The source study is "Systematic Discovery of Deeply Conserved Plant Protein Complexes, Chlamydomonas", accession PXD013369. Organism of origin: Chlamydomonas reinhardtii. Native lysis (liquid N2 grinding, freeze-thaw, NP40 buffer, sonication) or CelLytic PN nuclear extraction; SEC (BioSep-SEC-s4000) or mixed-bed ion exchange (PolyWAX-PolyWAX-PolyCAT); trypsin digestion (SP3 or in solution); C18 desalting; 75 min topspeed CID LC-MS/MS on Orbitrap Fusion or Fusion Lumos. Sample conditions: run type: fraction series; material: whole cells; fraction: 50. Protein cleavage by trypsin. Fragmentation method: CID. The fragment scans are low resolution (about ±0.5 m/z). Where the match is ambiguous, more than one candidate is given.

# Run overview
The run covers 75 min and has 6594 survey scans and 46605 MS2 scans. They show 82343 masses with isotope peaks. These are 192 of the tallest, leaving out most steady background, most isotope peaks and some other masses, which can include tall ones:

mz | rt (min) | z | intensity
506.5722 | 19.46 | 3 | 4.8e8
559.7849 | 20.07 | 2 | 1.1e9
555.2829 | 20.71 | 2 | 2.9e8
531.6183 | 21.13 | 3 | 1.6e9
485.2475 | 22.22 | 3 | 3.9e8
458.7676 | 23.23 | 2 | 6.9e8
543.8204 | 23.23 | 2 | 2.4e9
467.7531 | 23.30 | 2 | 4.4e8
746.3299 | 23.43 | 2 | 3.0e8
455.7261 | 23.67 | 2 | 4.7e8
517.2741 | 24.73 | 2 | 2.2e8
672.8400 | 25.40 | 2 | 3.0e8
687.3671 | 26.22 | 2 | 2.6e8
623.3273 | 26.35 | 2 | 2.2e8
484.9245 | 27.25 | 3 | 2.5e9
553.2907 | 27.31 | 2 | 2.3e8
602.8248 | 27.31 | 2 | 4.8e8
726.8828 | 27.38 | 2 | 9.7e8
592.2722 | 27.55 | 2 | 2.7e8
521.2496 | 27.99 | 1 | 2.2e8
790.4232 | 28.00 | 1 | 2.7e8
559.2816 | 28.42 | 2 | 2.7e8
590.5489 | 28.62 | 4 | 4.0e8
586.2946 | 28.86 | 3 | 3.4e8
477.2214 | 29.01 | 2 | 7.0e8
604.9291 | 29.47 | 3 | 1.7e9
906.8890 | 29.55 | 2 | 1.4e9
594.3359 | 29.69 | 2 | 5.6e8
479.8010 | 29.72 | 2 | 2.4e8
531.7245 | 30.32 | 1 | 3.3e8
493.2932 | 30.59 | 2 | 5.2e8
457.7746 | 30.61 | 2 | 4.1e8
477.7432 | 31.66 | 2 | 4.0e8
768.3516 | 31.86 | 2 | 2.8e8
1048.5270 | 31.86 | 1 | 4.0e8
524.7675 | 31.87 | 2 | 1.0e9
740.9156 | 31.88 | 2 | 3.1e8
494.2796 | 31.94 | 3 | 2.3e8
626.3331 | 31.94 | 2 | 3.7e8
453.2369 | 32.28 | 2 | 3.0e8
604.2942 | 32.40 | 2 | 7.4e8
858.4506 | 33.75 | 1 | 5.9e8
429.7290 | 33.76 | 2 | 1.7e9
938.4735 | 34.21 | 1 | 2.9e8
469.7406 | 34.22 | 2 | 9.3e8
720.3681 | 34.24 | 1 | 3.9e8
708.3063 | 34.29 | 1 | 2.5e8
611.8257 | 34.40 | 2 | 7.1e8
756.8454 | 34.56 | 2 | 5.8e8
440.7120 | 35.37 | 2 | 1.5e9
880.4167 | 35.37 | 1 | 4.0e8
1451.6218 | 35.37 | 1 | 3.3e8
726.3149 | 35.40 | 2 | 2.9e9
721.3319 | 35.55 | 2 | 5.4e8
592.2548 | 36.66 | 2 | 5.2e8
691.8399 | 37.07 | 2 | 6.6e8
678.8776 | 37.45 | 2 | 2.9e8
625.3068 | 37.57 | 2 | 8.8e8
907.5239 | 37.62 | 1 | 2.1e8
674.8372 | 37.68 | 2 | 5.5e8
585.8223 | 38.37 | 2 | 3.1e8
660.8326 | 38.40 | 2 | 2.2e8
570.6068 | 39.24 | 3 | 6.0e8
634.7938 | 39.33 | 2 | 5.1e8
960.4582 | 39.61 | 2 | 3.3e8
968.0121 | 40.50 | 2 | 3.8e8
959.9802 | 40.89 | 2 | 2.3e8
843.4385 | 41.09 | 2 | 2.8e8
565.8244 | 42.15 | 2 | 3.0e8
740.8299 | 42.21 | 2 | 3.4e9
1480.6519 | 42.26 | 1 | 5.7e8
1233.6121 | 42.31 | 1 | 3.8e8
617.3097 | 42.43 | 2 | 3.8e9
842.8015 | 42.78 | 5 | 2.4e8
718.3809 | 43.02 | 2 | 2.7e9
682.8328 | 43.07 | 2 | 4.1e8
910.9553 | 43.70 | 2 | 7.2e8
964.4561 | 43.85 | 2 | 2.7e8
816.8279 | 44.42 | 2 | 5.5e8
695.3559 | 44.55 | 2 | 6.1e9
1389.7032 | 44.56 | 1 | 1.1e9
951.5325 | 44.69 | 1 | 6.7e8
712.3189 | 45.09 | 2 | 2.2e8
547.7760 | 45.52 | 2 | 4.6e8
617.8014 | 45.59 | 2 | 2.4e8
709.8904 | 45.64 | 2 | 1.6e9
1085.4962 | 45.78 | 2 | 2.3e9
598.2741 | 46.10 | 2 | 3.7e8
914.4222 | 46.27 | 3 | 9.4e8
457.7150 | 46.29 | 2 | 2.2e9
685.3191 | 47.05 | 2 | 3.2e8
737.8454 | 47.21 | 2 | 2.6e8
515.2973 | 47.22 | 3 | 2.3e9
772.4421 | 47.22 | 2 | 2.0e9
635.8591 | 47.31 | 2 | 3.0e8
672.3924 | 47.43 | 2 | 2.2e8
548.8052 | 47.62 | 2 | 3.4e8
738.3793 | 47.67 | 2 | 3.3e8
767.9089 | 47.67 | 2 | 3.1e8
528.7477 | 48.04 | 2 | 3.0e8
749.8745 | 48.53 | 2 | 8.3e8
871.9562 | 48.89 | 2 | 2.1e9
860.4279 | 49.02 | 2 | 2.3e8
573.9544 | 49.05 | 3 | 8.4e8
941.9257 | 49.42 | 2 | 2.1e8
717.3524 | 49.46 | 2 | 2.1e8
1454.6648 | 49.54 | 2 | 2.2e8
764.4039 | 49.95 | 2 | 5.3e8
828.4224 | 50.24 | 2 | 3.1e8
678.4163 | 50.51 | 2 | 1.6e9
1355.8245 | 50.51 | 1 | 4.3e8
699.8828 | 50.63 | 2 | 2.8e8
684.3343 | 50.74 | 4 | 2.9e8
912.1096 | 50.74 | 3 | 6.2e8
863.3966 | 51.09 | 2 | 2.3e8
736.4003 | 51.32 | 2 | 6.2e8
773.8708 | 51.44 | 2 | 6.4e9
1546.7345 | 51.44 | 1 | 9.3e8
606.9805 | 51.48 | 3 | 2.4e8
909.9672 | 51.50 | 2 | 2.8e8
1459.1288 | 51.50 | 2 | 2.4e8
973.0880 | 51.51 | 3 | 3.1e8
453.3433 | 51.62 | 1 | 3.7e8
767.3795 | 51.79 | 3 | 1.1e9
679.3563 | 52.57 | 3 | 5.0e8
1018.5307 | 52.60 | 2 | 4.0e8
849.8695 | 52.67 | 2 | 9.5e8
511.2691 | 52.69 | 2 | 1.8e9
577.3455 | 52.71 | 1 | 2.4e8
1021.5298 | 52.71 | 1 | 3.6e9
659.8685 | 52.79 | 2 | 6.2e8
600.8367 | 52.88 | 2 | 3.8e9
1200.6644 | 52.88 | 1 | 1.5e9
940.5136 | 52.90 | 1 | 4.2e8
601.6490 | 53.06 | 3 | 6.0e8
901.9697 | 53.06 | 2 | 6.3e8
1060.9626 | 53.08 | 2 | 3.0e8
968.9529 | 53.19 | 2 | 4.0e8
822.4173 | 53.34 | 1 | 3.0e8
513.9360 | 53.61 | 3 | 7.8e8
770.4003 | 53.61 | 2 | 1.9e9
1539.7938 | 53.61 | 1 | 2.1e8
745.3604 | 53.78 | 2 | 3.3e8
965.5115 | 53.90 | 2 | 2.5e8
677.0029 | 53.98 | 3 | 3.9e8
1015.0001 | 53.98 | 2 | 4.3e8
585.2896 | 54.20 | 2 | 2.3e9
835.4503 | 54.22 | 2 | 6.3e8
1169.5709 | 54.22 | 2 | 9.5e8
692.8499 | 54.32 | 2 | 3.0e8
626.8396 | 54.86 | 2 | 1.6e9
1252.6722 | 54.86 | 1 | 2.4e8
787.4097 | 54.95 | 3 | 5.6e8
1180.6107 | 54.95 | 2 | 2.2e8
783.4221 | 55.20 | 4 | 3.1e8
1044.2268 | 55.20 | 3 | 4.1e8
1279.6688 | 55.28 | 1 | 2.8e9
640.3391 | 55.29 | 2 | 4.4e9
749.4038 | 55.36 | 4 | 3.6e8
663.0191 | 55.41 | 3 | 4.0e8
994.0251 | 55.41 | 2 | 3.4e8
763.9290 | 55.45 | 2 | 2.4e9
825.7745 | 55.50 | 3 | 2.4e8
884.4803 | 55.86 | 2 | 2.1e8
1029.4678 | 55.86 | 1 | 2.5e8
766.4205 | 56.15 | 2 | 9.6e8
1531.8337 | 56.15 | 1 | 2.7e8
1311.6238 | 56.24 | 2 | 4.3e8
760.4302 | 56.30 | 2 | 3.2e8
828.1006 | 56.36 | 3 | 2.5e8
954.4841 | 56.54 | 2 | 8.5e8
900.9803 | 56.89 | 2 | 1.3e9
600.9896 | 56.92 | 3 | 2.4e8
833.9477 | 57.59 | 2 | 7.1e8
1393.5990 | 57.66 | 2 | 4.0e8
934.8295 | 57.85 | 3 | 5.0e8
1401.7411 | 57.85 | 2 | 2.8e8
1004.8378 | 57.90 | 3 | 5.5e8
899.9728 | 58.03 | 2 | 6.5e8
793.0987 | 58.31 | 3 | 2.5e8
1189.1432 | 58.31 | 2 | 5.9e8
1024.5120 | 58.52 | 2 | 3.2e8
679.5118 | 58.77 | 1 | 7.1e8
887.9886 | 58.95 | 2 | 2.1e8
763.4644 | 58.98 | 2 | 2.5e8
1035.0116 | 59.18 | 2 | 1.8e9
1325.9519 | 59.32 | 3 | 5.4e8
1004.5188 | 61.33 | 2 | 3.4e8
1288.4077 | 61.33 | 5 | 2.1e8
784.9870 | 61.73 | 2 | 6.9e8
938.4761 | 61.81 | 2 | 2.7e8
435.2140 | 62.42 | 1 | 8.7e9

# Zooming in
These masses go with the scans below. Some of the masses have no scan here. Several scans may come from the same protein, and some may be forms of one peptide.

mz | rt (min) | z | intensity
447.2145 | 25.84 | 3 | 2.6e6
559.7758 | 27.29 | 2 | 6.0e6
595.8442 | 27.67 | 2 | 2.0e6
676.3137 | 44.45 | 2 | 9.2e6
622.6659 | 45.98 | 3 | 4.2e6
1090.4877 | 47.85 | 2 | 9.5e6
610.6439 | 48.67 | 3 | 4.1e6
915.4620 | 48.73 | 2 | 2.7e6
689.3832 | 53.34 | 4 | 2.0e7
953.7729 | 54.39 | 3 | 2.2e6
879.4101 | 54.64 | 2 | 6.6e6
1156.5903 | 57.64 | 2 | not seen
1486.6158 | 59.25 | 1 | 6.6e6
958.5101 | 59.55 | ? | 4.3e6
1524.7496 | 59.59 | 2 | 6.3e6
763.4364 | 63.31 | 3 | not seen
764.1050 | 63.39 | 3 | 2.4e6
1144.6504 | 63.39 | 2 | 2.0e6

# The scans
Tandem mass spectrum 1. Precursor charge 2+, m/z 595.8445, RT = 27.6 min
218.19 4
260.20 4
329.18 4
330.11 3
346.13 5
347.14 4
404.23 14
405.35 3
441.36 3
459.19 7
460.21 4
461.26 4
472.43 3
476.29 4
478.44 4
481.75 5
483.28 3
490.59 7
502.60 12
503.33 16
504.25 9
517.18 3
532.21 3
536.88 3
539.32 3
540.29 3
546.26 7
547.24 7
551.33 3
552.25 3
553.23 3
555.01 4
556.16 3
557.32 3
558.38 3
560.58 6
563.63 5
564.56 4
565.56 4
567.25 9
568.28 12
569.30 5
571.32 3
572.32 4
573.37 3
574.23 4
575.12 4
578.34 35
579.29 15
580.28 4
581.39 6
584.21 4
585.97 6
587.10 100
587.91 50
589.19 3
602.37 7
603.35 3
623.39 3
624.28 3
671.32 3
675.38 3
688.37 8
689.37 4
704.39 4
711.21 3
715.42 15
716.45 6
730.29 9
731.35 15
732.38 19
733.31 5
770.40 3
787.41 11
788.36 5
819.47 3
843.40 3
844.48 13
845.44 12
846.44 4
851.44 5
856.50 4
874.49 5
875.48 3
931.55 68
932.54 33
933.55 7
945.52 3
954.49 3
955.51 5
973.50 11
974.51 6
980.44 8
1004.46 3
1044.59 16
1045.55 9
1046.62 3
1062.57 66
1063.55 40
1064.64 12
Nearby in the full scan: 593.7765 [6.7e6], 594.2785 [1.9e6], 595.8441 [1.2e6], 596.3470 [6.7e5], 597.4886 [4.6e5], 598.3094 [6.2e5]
Peaks accounted for:
y2 218.19
b2 260.20
b3-H2O 329.18
y4 404.23
y4 iso1 405.35
b4-NH3 459.19
b4 476.29
y5 503.33
b5-H2O 571.32
b5-NH3 572.32
parent-H2O++ 587.10
b5 589.19
y6 602.37
y6 iso1 603.35
b6-NH3 671.32
b6 688.37
b6 iso1 689.37
y7 715.42
y7 iso1 716.45
b7-NH3 770.40
b7 787.41
b7 iso1 788.36
y8 844.48
b8-H2O 856.50
b8 874.49
b8 iso1 875.48
y9 931.55
y9 iso1 932.54
b9-H2O 955.51
b9 973.50
b9 iso1 974.51
b10 1044.59
y10 1062.57
y10 iso1 1063.55
Assignment: KMSELVVSVAK
Chance of being right: 99%
Protein: E1 ubiquitin-activating enzyme (CHLRE_09g386400v5, A8J1C1)

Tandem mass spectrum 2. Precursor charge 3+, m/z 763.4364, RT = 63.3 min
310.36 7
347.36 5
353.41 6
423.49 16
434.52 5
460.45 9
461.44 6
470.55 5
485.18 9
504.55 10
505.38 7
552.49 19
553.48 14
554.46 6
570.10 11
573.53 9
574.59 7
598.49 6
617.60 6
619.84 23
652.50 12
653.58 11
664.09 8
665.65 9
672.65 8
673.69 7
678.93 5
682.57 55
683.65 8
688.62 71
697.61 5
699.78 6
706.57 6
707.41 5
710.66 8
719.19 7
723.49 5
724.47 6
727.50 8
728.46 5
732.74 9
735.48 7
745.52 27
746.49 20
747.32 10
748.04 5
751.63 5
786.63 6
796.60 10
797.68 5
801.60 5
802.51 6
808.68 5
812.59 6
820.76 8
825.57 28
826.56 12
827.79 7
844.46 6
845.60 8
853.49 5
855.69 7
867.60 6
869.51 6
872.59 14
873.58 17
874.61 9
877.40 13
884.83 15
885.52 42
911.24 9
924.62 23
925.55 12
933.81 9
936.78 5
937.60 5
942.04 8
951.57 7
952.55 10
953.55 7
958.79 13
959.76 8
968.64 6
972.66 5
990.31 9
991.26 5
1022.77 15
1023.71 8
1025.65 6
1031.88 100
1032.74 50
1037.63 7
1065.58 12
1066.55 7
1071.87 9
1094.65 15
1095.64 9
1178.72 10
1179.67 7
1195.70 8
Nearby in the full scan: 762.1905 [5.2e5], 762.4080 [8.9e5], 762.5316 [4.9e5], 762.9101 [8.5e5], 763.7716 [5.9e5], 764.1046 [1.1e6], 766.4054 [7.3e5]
Peaks accounted for:
y2 310.36
y3 423.49
y4 552.49
y5 665.65
b15++ 682.57
y13++ 719.19
b16++ 732.74
b8 751.63
b17++ 812.59
y6 825.57
y6 iso1 826.56
y16++ 855.69
y7 924.62
y7 iso1 925.55
b19++ 933.81
b20++ 990.31
b11 1022.77
b11 iso1 1023.71
y20++ 1031.88
y8 1037.63
b21++ 1071.87
y9 1094.65
y9 iso1 1095.64
y10-NH3 1178.72
y10-NH3 iso1 1179.67
y10 1195.70
Assignment: IIPAIATATAVATGLVC[Carbamidomethyl]LELYK
Chance of being right: 99%
Protein: E1 ubiquitin-activating enzyme (CHLRE_09g386400v5, A8J1C1)

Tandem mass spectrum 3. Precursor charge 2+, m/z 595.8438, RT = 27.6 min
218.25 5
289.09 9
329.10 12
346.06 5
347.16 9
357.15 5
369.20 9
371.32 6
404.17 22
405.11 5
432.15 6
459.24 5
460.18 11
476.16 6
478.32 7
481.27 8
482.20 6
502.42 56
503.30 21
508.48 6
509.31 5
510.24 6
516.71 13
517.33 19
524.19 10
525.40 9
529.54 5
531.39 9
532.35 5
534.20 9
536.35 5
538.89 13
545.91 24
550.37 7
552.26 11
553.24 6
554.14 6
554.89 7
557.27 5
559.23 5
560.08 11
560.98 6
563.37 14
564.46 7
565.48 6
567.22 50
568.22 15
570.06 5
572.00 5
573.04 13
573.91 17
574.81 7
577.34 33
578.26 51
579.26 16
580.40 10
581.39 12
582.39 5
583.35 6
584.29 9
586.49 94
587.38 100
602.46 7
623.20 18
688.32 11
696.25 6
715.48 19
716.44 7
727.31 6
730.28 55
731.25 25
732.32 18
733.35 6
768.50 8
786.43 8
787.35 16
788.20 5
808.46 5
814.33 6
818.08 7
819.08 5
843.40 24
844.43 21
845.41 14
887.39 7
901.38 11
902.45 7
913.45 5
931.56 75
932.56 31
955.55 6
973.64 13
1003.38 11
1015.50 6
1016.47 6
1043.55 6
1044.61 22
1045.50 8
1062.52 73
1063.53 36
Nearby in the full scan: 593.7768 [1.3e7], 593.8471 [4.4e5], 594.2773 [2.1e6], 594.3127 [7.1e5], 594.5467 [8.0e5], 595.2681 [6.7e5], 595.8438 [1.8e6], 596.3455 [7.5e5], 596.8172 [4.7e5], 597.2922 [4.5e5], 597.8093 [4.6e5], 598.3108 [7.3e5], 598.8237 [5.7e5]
The same precursor as scan 1 and at about the same time. Shared peaks include scan 1's b10, y2, y4, y5, y7, y8, y9 and y10.
Peaks accounted for:
y2 218.25
b3-H2O 329.10
b3 347.16
y4 404.17
y4 iso1 405.11
b4-NH3 459.24
b4 476.16
y5 503.30
y6-H2O 584.29
parent-H2O++ 586.49
b6 688.32
y7 715.48
y7 iso1 716.44
b7 787.35
b7 iso1 788.20
y8 844.43
y8 iso1 845.41
y9-H2O 913.45
y9 931.56
y9 iso1 932.56
b9-H2O 955.55
b9 973.64
b10 1044.61
y10 1062.52
y10 iso1 1063.53
Assignment: KMSELVVSVAK
Chance of being right: 99%
Protein: E1 ubiquitin-activating enzyme (CHLRE_09g386400v5, A8J1C1)

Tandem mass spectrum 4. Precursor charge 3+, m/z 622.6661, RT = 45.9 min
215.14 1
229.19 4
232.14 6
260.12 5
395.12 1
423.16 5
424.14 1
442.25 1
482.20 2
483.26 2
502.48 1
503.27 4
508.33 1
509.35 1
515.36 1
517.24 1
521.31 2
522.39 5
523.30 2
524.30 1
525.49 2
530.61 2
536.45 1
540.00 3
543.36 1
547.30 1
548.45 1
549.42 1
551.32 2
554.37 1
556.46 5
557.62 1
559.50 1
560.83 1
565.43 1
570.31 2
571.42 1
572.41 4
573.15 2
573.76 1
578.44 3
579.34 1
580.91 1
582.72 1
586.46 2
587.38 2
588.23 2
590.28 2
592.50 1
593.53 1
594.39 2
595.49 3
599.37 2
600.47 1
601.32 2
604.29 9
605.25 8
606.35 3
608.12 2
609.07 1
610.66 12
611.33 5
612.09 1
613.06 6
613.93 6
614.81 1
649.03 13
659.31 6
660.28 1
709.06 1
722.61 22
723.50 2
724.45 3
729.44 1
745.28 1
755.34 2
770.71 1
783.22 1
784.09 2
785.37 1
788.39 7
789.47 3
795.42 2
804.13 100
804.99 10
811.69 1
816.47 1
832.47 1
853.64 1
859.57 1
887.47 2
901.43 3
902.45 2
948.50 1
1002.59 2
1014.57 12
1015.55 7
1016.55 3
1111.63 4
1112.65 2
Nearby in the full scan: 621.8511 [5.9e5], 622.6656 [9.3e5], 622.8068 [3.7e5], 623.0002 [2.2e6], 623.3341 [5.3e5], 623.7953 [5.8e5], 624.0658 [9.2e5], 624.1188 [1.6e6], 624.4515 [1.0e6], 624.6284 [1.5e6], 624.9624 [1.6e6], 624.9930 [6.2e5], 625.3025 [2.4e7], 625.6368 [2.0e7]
Peaks accounted for:
a2 232.14
b2 260.12
b3 423.16
b3 iso1 424.14
b9++ 540.00
y11++ 556.46
b4 570.31
y6 572.41
b10++ 604.29
y12-H2O++ 611.33
y13++ 649.03
y7 659.31
y7 iso1 660.28
y14++ 722.61
y8 788.39
y8 iso1 789.47
y15++ 804.13
y9 901.43
y9 iso1 902.45
y10 1014.57
y10 iso1 1015.55
y11 1111.63
y11 iso1 1112.65
Assignment: C[Carbamidomethyl]VYFGKPLLESGTLGPK
Chance of being right: 99%
Protein: E1 ubiquitin-activating enzyme (CHLRE_09g386400v5, A8J1C1)

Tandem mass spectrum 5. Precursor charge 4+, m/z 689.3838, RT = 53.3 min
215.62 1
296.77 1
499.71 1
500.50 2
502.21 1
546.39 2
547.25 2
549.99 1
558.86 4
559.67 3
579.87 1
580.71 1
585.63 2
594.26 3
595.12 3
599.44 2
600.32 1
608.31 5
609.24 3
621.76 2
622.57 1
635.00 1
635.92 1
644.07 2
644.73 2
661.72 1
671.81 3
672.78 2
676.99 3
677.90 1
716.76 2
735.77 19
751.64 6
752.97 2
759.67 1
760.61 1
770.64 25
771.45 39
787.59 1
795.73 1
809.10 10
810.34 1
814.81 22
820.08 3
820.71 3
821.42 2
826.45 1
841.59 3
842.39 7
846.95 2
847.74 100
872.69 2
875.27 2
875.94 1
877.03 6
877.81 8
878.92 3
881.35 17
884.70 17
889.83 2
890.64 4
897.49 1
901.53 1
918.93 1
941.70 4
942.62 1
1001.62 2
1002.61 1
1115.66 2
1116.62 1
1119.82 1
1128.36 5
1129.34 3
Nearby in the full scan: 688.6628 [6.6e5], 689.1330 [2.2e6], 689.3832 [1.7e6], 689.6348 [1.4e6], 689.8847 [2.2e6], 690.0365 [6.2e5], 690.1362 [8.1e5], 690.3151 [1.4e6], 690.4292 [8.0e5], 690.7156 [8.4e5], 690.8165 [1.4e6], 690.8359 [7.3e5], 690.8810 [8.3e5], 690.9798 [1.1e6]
Peaks accounted for: none made
Assignment: no reliable match

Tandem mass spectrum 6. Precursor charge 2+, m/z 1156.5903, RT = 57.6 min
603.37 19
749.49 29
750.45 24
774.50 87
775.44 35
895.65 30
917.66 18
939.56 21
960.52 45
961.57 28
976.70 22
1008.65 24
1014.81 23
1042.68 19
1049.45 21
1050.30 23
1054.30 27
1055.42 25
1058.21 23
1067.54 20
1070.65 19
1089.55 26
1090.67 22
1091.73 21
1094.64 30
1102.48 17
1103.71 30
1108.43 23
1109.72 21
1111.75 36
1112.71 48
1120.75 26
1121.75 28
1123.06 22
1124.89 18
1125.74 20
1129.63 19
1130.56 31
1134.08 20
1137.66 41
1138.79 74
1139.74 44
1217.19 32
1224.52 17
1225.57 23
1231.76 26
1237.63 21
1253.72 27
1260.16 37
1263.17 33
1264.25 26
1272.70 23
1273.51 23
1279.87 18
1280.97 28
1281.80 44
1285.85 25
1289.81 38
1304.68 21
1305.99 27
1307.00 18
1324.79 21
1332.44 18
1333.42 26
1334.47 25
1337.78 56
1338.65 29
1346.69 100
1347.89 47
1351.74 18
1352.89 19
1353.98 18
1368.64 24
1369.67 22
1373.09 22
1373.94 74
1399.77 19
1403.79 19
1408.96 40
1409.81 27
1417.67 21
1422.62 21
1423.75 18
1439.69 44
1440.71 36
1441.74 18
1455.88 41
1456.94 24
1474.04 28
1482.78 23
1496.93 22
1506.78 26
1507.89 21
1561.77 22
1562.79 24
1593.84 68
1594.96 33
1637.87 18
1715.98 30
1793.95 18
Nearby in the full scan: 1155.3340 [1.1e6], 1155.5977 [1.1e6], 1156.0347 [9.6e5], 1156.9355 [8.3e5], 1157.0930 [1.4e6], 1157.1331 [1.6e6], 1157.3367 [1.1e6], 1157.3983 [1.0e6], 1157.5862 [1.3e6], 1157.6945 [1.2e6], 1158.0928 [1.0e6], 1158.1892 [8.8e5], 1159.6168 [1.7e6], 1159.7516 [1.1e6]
Peaks accounted for:
y7 895.65
y8 1008.65
y18++ 1014.81
b11-H2O 1102.48
y9 1121.75
y11-NH3 1272.70
y11 1289.81
b13 1304.68
y12 1346.69
y12 iso1 1347.89
b14-H2O 1399.77
b14 1417.67
y13 1506.78
y13 iso1 1507.89
b15-H2O 1562.79
y14 1593.84
y14 iso1 1594.96
y16 1793.95
Assignment: GLNAYSISC[Carbamidomethyl]GPALLYNNIFPK
Chance of being right: 90%
Protein: E1 ubiquitin-activating enzyme (CHLRE_09g386400v5, A8J1C1)

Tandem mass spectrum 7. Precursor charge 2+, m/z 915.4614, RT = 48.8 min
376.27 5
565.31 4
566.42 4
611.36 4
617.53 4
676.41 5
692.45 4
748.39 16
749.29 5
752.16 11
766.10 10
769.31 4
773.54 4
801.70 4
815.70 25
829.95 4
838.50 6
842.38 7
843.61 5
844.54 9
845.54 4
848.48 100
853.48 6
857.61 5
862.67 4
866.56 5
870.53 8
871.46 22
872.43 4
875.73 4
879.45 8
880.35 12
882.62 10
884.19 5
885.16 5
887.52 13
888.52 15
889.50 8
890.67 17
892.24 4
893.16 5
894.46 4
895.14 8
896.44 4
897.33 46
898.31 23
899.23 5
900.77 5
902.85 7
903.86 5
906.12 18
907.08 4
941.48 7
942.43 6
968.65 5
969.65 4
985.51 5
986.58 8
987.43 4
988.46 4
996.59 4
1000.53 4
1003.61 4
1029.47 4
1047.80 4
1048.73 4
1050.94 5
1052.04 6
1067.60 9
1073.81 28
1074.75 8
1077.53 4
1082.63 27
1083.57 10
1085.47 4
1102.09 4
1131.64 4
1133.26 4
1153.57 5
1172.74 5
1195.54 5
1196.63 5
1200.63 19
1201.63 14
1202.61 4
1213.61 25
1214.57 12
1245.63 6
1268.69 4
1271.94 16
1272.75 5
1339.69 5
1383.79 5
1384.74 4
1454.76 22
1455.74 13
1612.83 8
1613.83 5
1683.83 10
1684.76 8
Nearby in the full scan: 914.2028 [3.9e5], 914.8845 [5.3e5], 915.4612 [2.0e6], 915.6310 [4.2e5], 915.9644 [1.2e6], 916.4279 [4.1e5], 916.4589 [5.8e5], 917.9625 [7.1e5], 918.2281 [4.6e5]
Peaks accounted for:
y4 376.27
y13++ 692.45
y7 748.39
y7 iso1 749.29
y14++ 766.10
y15++ 815.70
b8-NH3 853.48
b8 870.53
b10 1082.63
b10 iso1 1083.57
y11-H2O 1195.54
y11 1213.61
y11 iso1 1214.57
b11 1268.69
b12 1339.69
y13 1383.79
y13 iso1 1384.74
b13 1454.76
b13 iso1 1455.74
b15 1612.83
b15 iso1 1613.83
b16 1683.83
b16 iso1 1684.76
Assignment: AEVFGIPRPDWADSAAK
Chance of being right: 99%
Protein: E1 ubiquitin-activating enzyme (CHLRE_09g386400v5, A8J1C1)

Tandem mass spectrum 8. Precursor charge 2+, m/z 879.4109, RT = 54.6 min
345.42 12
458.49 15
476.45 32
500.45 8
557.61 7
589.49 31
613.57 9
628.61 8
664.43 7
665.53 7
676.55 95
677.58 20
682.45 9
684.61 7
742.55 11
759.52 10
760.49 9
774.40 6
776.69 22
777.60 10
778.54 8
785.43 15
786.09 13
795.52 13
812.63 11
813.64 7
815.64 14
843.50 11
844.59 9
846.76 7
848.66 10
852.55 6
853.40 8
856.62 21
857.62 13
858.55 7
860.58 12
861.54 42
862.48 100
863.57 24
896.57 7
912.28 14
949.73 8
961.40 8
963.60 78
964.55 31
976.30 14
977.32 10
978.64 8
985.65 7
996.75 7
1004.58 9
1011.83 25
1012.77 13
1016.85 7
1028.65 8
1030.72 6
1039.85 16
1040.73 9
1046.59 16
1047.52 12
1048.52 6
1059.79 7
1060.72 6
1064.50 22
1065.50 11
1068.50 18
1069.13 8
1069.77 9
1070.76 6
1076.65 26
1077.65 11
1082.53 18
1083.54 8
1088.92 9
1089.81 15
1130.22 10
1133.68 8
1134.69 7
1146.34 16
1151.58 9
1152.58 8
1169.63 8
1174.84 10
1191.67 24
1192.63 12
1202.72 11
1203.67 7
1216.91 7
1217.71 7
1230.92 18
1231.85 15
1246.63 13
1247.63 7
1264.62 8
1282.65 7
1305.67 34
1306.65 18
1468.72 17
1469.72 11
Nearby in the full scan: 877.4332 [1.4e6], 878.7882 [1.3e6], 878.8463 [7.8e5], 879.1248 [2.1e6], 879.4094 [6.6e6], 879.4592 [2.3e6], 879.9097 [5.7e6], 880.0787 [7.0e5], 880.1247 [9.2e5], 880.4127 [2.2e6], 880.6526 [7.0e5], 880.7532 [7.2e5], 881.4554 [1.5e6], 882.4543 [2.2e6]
Peaks accounted for:
y3 476.45
y4 589.49
b6-H2O 664.43
y5 676.55
y5 iso1 677.58
b6 682.45
y12++ 785.43
b7 795.52
y6 862.48
y6 iso1 863.57
b8 896.57
y7 963.60
y7 iso1 964.55
b9-H2O 1064.50
y8 1076.65
y8 iso1 1077.65
b9 1082.53
b9 iso1 1083.54
b10-H2O 1151.58
b10 1169.63
y9 1191.67
y9 iso1 1192.63
b11-H2O 1264.62
b11 1282.65
y10 1305.67
y10 iso1 1306.65
b12 or y11 1468.72
Assignment: STTYNDLTWSLWDR
Chance of being right: 99%
Protein: E1 ubiquitin-activating enzyme (CHLRE_09g386400v5, A8J1C1)

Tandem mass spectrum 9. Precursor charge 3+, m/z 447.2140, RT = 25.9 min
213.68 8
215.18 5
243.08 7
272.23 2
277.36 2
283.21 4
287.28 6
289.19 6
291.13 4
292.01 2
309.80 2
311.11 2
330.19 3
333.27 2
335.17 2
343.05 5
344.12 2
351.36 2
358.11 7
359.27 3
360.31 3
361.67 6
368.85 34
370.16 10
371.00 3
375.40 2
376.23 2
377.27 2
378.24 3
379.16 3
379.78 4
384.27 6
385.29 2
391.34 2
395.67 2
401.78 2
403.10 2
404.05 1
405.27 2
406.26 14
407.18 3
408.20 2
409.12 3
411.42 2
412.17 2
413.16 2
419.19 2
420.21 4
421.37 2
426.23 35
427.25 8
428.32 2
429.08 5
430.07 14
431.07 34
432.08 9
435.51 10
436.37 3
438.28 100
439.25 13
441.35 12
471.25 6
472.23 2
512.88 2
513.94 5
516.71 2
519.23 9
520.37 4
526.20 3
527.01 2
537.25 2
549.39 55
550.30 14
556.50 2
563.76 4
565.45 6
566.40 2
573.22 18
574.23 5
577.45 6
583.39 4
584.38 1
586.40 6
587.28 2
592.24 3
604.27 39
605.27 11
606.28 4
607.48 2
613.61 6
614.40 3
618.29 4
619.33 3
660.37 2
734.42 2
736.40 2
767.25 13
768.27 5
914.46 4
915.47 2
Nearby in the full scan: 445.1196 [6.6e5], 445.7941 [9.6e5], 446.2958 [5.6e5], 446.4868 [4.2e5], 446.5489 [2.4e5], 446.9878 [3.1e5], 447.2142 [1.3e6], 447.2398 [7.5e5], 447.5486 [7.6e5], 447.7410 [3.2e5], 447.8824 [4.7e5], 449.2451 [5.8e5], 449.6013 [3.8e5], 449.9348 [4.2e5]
Peaks accounted for:
y3++ 213.68
y2 289.19
y5++ 368.85
y3 426.23
y3 iso1 427.25
parent-H2O+++ 441.35
y4 573.22
y4 iso1 574.23
b5 604.27
b5 iso1 605.27
b6 767.25
b6 iso1 768.27
b7 914.46
b7 iso1 915.47
Assignment: GRFQDYFHNR
Chance of being right: 99%
Protein: E1 ubiquitin-activating enzyme (CHLRE_09g386400v5, A8J1C1)

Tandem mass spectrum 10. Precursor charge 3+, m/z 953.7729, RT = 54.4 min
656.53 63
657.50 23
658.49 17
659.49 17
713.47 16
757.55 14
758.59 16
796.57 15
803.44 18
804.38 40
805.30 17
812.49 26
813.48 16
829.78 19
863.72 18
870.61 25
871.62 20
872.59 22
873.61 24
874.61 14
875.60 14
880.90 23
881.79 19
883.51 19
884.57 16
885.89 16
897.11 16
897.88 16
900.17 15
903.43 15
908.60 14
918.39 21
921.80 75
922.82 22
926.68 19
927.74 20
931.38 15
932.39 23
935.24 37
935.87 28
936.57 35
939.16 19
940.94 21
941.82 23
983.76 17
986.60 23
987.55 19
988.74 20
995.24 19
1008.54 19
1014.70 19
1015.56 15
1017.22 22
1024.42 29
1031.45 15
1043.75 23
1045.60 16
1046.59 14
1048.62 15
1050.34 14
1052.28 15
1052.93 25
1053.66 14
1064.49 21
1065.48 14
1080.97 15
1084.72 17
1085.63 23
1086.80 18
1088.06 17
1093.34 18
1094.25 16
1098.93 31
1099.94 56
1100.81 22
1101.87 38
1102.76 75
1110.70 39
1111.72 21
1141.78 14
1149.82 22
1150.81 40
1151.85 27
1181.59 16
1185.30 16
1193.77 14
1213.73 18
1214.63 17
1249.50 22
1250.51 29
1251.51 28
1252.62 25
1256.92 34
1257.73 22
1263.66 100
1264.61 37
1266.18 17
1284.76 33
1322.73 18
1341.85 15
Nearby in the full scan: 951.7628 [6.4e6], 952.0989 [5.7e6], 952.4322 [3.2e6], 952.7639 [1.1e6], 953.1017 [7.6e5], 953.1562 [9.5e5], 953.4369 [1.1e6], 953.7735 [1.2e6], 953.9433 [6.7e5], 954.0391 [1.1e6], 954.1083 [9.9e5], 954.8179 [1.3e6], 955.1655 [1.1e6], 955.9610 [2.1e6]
Peaks accounted for:
y6 656.53
y6 iso1 657.50
b6 713.47
b7 812.49
b7 iso1 813.48
y8 870.61
b15++ 880.90
b8 883.51
y16++ 908.60
y9 983.76
y17++ 988.74
b17++ 995.24
y10 1098.93
b19++ 1101.87
b20++ 1150.81
b22++ 1256.92
Assignment: DHFDVVVAC[Carbamidomethyl]EDDNDEDLDVPLVSIK selected as M+1
Chance of being right: 95%
Protein: E1 ubiquitin-activating enzyme (CHLRE_09g386400v5, A8J1C1)

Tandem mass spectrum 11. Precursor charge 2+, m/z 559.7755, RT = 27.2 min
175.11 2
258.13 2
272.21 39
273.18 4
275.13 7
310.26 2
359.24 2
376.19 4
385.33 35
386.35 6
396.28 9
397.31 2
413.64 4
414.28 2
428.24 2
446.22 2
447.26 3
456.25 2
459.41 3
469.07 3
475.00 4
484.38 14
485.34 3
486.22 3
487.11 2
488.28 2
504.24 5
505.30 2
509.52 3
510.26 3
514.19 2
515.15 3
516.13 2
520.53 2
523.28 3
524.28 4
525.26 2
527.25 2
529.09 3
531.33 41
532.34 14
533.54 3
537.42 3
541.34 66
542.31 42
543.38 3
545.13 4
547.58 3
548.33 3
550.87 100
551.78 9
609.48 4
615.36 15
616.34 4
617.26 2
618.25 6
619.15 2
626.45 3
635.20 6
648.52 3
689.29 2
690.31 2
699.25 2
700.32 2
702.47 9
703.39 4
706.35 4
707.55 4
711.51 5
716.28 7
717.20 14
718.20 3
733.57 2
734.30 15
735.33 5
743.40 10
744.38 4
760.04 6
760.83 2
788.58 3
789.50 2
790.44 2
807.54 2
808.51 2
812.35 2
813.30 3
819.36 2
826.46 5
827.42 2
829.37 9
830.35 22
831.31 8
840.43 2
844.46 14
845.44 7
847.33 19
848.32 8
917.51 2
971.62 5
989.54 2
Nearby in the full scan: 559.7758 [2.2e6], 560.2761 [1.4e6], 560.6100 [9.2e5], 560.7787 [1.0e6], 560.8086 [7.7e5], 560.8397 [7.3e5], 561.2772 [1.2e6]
Peaks accounted for:
y1 175.11
b2-NH3 258.13
y2 272.21
b2 275.13
b3 376.19
y3 385.33
y3 iso1 386.35
y4 484.38
y4 iso1 485.34
b4-H2O 486.22
b4 504.24
b4 iso1 505.30
parent-H2O++ 550.87
y5 615.36
y5 iso1 616.34
b5-NH3 618.25
b5-NH3 iso1 619.15
b5 635.20
b6-H2O 716.28
b6-NH3 717.20
b6-NH3 iso1 718.20
b6 734.30
b6 iso1 735.33
y6 743.40
y6 iso1 744.38
y7-H2O 826.46
b7-H2O 829.37
b7-NH3 830.35
b7-NH3 iso1 831.31
y7 844.46
y7 iso1 845.44
b7 847.33
b7 iso1 848.32
Assignment: C[Carbamidomethyl]NTQMVIPR
Chance of being right: 99%
Protein: E1 ubiquitin-activating enzyme (CHLRE_09g386400v5, A8J1C1)

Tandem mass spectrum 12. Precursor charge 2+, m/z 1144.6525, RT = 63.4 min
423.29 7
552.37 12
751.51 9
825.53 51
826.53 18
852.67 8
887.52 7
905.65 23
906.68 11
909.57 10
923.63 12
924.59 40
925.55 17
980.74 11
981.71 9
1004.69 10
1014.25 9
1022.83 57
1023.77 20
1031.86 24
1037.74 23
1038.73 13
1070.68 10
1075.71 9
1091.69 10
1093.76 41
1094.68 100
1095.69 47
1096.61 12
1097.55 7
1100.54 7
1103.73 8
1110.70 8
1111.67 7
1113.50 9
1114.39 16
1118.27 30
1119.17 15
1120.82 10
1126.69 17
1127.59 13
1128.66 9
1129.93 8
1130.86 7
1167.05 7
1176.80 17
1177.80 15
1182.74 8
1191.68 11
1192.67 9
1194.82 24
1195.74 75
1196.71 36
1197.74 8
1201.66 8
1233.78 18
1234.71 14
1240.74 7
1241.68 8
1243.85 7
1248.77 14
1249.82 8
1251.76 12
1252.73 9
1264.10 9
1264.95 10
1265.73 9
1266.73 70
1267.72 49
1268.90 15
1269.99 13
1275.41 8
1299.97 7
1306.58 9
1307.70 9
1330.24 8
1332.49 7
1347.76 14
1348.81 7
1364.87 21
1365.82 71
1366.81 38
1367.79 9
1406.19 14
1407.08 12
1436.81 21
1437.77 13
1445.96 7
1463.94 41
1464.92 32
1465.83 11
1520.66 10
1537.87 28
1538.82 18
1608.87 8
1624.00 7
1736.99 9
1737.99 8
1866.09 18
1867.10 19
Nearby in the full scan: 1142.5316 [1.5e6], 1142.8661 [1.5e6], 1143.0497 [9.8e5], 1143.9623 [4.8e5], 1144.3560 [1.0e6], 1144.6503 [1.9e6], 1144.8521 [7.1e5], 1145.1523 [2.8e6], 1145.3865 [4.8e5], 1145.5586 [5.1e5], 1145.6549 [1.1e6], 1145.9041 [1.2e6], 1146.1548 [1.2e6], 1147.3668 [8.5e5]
The same neutral mass as scan 2, at another charge and at about the same time. Shared peaks include that scan's y3, y4, y6, y7, y8, y9, y10 and y20++.
Peaks accounted for:
y3 423.29
y4 552.37
b8 751.51
y6 825.53
y6 iso1 826.53
b9 852.67
b10-H2O 905.65
b10-H2O iso1 906.68
b10 923.63
y7 924.59
y7 iso1 925.55
b11-H2O 1004.69
b11 or y20-H2O++ 1022.83
y20++ 1031.86
y8 1037.74
y8 iso1 1038.73
b12-H2O 1075.71
b12 1093.76
y9 1094.68
y9 iso1 1095.69
b13-H2O 1176.80
b13-H2O iso1 1177.80
b13 1194.82
y10 1195.74
y10 iso1 1196.71
b14-H2O 1233.78
b14-H2O iso1 1234.71
y11-H2O 1248.77
y11-H2O iso1 1249.82
b14 1251.76
b14 iso1 1252.73
y11 1266.73
y11 iso1 1267.72
b15 1364.87
y12 1365.82
y12 iso1 1366.81
y13 1436.81
y13 iso1 1437.77
b16-H2O 1445.96
b16 1463.94
b16 iso1 1464.92
y14 1537.87
y14 iso1 1538.82
y15 1608.87
b17 1624.00
b18 1736.99
b18 iso1 1737.99
b19 1866.09
b19 iso1 1867.10
Assignment: IIPAIATATAVATGLVC[Carbamidomethyl]LELYK
Chance of being right: 99%
Protein: E1 ubiquitin-activating enzyme (CHLRE_09g386400v5, A8J1C1)

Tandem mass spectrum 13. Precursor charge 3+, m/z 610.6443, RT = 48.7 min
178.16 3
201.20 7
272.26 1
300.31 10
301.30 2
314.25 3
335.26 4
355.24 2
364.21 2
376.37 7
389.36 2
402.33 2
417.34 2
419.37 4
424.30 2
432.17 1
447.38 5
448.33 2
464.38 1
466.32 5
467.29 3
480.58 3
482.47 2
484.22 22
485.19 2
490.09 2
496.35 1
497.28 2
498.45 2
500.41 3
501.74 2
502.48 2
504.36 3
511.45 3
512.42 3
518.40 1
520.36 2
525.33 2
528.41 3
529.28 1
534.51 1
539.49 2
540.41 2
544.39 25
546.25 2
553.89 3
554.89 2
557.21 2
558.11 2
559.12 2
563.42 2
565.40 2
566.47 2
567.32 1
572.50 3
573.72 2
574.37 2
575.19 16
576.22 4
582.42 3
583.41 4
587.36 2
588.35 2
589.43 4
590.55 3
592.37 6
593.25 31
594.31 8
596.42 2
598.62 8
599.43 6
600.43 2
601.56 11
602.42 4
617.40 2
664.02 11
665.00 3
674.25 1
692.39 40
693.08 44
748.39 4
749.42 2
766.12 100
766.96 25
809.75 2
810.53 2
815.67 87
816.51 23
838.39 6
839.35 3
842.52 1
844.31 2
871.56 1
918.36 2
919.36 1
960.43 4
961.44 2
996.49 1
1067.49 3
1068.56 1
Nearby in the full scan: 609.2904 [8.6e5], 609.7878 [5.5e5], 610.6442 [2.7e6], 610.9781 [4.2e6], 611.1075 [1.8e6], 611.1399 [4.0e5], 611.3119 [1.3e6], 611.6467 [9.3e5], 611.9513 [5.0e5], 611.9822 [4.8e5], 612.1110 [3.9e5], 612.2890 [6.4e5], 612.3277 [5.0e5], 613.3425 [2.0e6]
Same neutral mass as scan 7, at another charge and at about the same time. Shared peaks include scan 7's y4, y13++, y14++ and y15++.
Peaks accounted for:
b3 300.31
y4 376.37
a4 419.37
b4 447.38
b4 iso1 448.33
b9++ 484.22
b5 504.36
y6-H2O or y15+++ 544.39
y10++ 559.12
a6 589.43
y11-H2O++ 598.62
b6 617.40
y12++ 664.02
y13++ 692.39
y14++ 766.12
y15++ 815.67
Assignment: AEVFGIPRPDWADSAAK
Chance of being right: 99%
Protein: E1 ubiquitin-activating enzyme (CHLRE_09g386400v5, A8J1C1)

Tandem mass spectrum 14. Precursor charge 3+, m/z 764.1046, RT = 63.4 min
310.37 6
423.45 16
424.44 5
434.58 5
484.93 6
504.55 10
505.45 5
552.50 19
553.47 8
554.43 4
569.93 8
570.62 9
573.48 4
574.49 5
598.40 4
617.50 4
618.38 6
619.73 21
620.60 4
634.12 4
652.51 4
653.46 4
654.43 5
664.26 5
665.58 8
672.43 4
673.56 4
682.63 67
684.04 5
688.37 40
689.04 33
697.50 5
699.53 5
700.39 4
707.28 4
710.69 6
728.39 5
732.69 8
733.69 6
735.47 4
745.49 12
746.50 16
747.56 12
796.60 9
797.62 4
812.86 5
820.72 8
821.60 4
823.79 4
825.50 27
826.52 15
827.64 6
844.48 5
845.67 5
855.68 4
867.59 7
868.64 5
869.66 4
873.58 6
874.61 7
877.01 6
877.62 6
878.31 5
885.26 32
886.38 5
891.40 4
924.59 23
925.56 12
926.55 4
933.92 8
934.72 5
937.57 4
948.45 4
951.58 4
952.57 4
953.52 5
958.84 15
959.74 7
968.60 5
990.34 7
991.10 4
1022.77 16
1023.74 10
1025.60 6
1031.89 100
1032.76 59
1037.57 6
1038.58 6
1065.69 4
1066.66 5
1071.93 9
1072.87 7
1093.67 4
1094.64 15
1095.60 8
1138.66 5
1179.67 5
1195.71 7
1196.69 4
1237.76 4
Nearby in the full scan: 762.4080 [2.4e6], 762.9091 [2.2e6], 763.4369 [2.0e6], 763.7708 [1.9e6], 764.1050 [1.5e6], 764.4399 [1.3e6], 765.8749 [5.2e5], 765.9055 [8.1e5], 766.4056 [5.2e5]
Peaks accounted for:
y2 310.37
y3 423.45
y3 iso1 424.44
y4 552.50
y4 iso1 553.47
y5 665.58
b15++ 682.63
y6 825.50
y6 iso1 826.52
y7 924.59
y7 iso1 925.56
b11 1022.77
b11 iso1 1023.74
y20++ 1031.89
b21++ 1071.93
b12 1093.67
y9 1094.64
y9 iso1 1095.60
y10 1195.71
y10 iso1 1196.69
Assignment: IIPAIATATAVATGLVC[Carbamidomethyl]LELYK selected as M+2
Chance of being right: 99%
Protein: E1 ubiquitin-activating enzyme (CHLRE_09g386400v5, A8J1C1)

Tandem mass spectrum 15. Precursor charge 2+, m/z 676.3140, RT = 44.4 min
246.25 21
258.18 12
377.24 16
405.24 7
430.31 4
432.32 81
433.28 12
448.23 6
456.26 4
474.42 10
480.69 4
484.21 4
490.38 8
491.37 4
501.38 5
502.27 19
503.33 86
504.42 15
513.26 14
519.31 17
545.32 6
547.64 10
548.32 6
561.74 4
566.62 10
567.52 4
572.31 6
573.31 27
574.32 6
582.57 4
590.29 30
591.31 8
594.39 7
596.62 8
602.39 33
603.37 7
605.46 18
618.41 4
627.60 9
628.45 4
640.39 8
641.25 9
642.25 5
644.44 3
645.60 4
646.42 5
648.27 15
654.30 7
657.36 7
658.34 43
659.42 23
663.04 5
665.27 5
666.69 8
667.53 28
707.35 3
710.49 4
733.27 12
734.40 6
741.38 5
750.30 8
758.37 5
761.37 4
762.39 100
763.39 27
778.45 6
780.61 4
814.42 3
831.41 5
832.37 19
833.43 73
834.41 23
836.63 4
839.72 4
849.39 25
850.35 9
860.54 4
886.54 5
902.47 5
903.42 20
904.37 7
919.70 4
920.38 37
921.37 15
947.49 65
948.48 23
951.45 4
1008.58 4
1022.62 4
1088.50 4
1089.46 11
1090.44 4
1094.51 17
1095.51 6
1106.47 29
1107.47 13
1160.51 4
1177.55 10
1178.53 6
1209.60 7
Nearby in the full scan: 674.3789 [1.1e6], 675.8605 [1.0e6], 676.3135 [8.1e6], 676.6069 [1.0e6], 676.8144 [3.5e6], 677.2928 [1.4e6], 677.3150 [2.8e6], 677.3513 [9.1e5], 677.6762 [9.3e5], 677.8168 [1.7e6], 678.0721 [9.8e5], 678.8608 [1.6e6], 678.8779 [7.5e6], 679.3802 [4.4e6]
Peaks accounted for:
y2 246.25
b3 258.18
a4 377.24
b4 405.24
y3 432.32
y3 iso1 433.28
y8++ 474.42
b5-NH3 502.27
y4 503.33
y4 iso1 504.42
b5 519.31
b6-H2O 572.31
b6-NH3 573.31
b6-NH3 iso1 574.32
b6 590.29
b6 iso1 591.31
y5 602.39
y5 iso1 603.37
y10++ 605.46
parent-H2O++ 667.53
b7-NH3 733.27
b7-NH3 iso1 734.40
b7 750.30
y6 762.39
y6 iso1 763.39
b8-H2O 831.41
b8-NH3 832.37
y7 833.43
y7 iso1 834.41
b8 849.39
b8 iso1 850.35
b9-H2O 902.47
b9-NH3 903.42
b9-NH3 iso1 904.37
b9 920.38
b9 iso1 921.37
y8 947.49
y8 iso1 948.48
b10-H2O 1088.50
b10-NH3 1089.46
b10-NH3 iso1 1090.44
y9 1094.51
y9 iso1 1095.51
b10 1106.47
b10 iso1 1107.47
b11-NH3 1160.51
b11 1177.55
b11 iso1 1178.53
y10 1209.60
Assignment: AADFNAC[Carbamidomethyl]VAWAR
Chance of being right: 99%
Protein: E1 ubiquitin-activating enzyme (CHLRE_09g386400v5, A8J1C1)

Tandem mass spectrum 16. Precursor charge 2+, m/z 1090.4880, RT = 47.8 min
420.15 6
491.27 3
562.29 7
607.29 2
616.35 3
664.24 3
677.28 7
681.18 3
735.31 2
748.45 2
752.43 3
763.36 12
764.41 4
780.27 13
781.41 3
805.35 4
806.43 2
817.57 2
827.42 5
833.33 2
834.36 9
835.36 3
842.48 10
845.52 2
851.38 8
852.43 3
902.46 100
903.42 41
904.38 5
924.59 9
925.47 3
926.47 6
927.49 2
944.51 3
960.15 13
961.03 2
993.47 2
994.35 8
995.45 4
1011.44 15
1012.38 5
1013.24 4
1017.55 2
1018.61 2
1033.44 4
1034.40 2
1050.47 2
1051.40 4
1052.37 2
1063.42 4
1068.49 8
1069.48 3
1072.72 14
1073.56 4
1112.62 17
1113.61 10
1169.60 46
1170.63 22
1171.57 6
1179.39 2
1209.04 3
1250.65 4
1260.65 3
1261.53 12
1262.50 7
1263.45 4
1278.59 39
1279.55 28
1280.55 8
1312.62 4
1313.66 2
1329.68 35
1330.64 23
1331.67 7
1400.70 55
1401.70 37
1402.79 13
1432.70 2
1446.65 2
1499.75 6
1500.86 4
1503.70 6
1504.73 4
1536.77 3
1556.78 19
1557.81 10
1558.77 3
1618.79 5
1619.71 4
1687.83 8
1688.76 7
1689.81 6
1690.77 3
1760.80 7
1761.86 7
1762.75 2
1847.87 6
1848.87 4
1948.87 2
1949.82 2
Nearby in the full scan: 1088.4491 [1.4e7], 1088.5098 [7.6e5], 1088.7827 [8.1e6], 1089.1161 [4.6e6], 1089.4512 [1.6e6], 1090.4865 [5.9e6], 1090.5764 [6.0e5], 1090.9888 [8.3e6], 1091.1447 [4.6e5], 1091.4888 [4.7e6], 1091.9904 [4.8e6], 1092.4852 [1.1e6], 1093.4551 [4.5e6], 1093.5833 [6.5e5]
Peaks accounted for:
y4 420.15
y5 491.27
y6 562.29
b5-NH3 607.29
b6-NH3 664.24
y7 677.28
b6 681.18
y8 748.45
a7 752.43
b7-NH3 763.36
b7-NH3 iso1 764.41
b7 780.27
b7 iso1 781.41
y9 805.35
y9 iso1 806.43
b8-H2O 833.33
b8-NH3 834.36
b8-NH3 iso1 835.36
b8 851.38
b8 iso1 852.43
y10 902.46
y10 iso1 903.42
y19++ 924.59
y20++ 960.15
b9-H2O 993.47
b9-NH3 994.35
b9-NH3 iso1 995.45
b9 1011.44
b9 iso1 1012.38
b10-H2O 1050.47
b10-NH3 1051.40
b10-NH3 iso1 1052.37
b10 1068.49
b10 iso1 1069.48
y12 1112.62
y12 iso1 1113.61
y13 1169.60
y13 iso1 1170.63
b12-H2O 1260.65
b12-NH3 1261.53
b12-NH3 iso1 1262.50
b12 1278.59
b12 iso1 1279.55
y14-NH3 1312.62
y14-NH3 iso1 1313.66
y14 1329.68
y14 iso1 1330.64
y15 1400.70
y15 iso1 1401.70
b14 1432.70
y16 1499.75
y16 iso1 1500.86
b15 1503.70
b15 iso1 1504.73
y17 1556.78
y17 iso1 1557.81
b16 1618.79
b16 iso1 1619.71
y18 1687.83
y18 iso1 1688.76
b18 1760.80
b18 iso1 1761.86
b20 1948.87
b20 iso1 1949.82
Assignment: NFAC[Carbamidomethyl]MGVAC[Carbamidomethyl]GPLPGADAASTGR
Chance of being right: 99%
Protein: E1 ubiquitin-activating enzyme (CHLRE_09g386400v5, A8J1C1)

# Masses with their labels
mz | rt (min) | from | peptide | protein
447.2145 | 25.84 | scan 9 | GRFQDYFHNR | E1 ubiquitin-activating enzyme (A8J1C1)
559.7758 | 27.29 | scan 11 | C[Carbamidomethyl]NTQMVIPR | E1 ubiquitin-activating enzyme (A8J1C1)
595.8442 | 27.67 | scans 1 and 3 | KMSELVVSVAK | E1 ubiquitin-activating enzyme (A8J1C1)
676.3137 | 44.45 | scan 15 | AADFNAC[Carbamidomethyl]VAWAR | E1 ubiquitin-activating enzyme (A8J1C1)
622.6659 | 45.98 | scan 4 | C[Carbamidomethyl]VYFGKPLLESGTLGPK | E1 ubiquitin-activating enzyme (A8J1C1)
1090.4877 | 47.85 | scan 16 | NFAC[Carbamidomethyl]MGVAC[Carbamidomethyl]GPLPGADAASTGR | E1 ubiquitin-activating enzyme (A8J1C1)
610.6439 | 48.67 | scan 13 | AEVFGIPRPDWADSAAK | E1 ubiquitin-activating enzyme (A8J1C1)
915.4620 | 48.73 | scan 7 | AEVFGIPRPDWADSAAK | E1 ubiquitin-activating enzyme (A8J1C1)
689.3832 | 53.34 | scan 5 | unlabelled | -
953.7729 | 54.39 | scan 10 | DHFDVVVAC[Carbamidomethyl]EDDNDEDLDVPLVSIK selected as M+1 | E1 ubiquitin-activating enzyme (A8J1C1)
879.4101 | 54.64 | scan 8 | STTYNDLTWSLWDR | E1 ubiquitin-activating enzyme (A8J1C1)
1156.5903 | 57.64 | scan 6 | GLNAYSISC[Carbamidomethyl]GPALLYNNIFPK | E1 ubiquitin-activating enzyme (A8J1C1)
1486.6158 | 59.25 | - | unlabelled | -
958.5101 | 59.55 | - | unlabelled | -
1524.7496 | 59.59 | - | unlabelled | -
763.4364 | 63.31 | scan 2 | IIPAIATATAVATGLVC[Carbamidomethyl]LELYK | E1 ubiquitin-activating enzyme (A8J1C1)
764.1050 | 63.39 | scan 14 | IIPAIATATAVATGLVC[Carbamidomethyl]LELYK selected as M+2 | E1 ubiquitin-activating enzyme (A8J1C1)
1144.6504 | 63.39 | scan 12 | IIPAIATATAVATGLVC[Carbamidomethyl]LELYK | E1 ubiquitin-activating enzyme (A8J1C1)

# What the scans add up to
- Scans 1, 2, 3, 4, 6, 7, 8, 9, 10, 11, 12, 13, 14, 15 and 16: 11 peptides of E1 ubiquitin-activating enzyme (CHLRE_09g386400v5, A8J1C1). These scans cover residues 478-499, 588-613, 701-722, 774-790, 902-923, 956-969, 989-1009, 1017-1027 and 1035-1059 of its 1061 residues.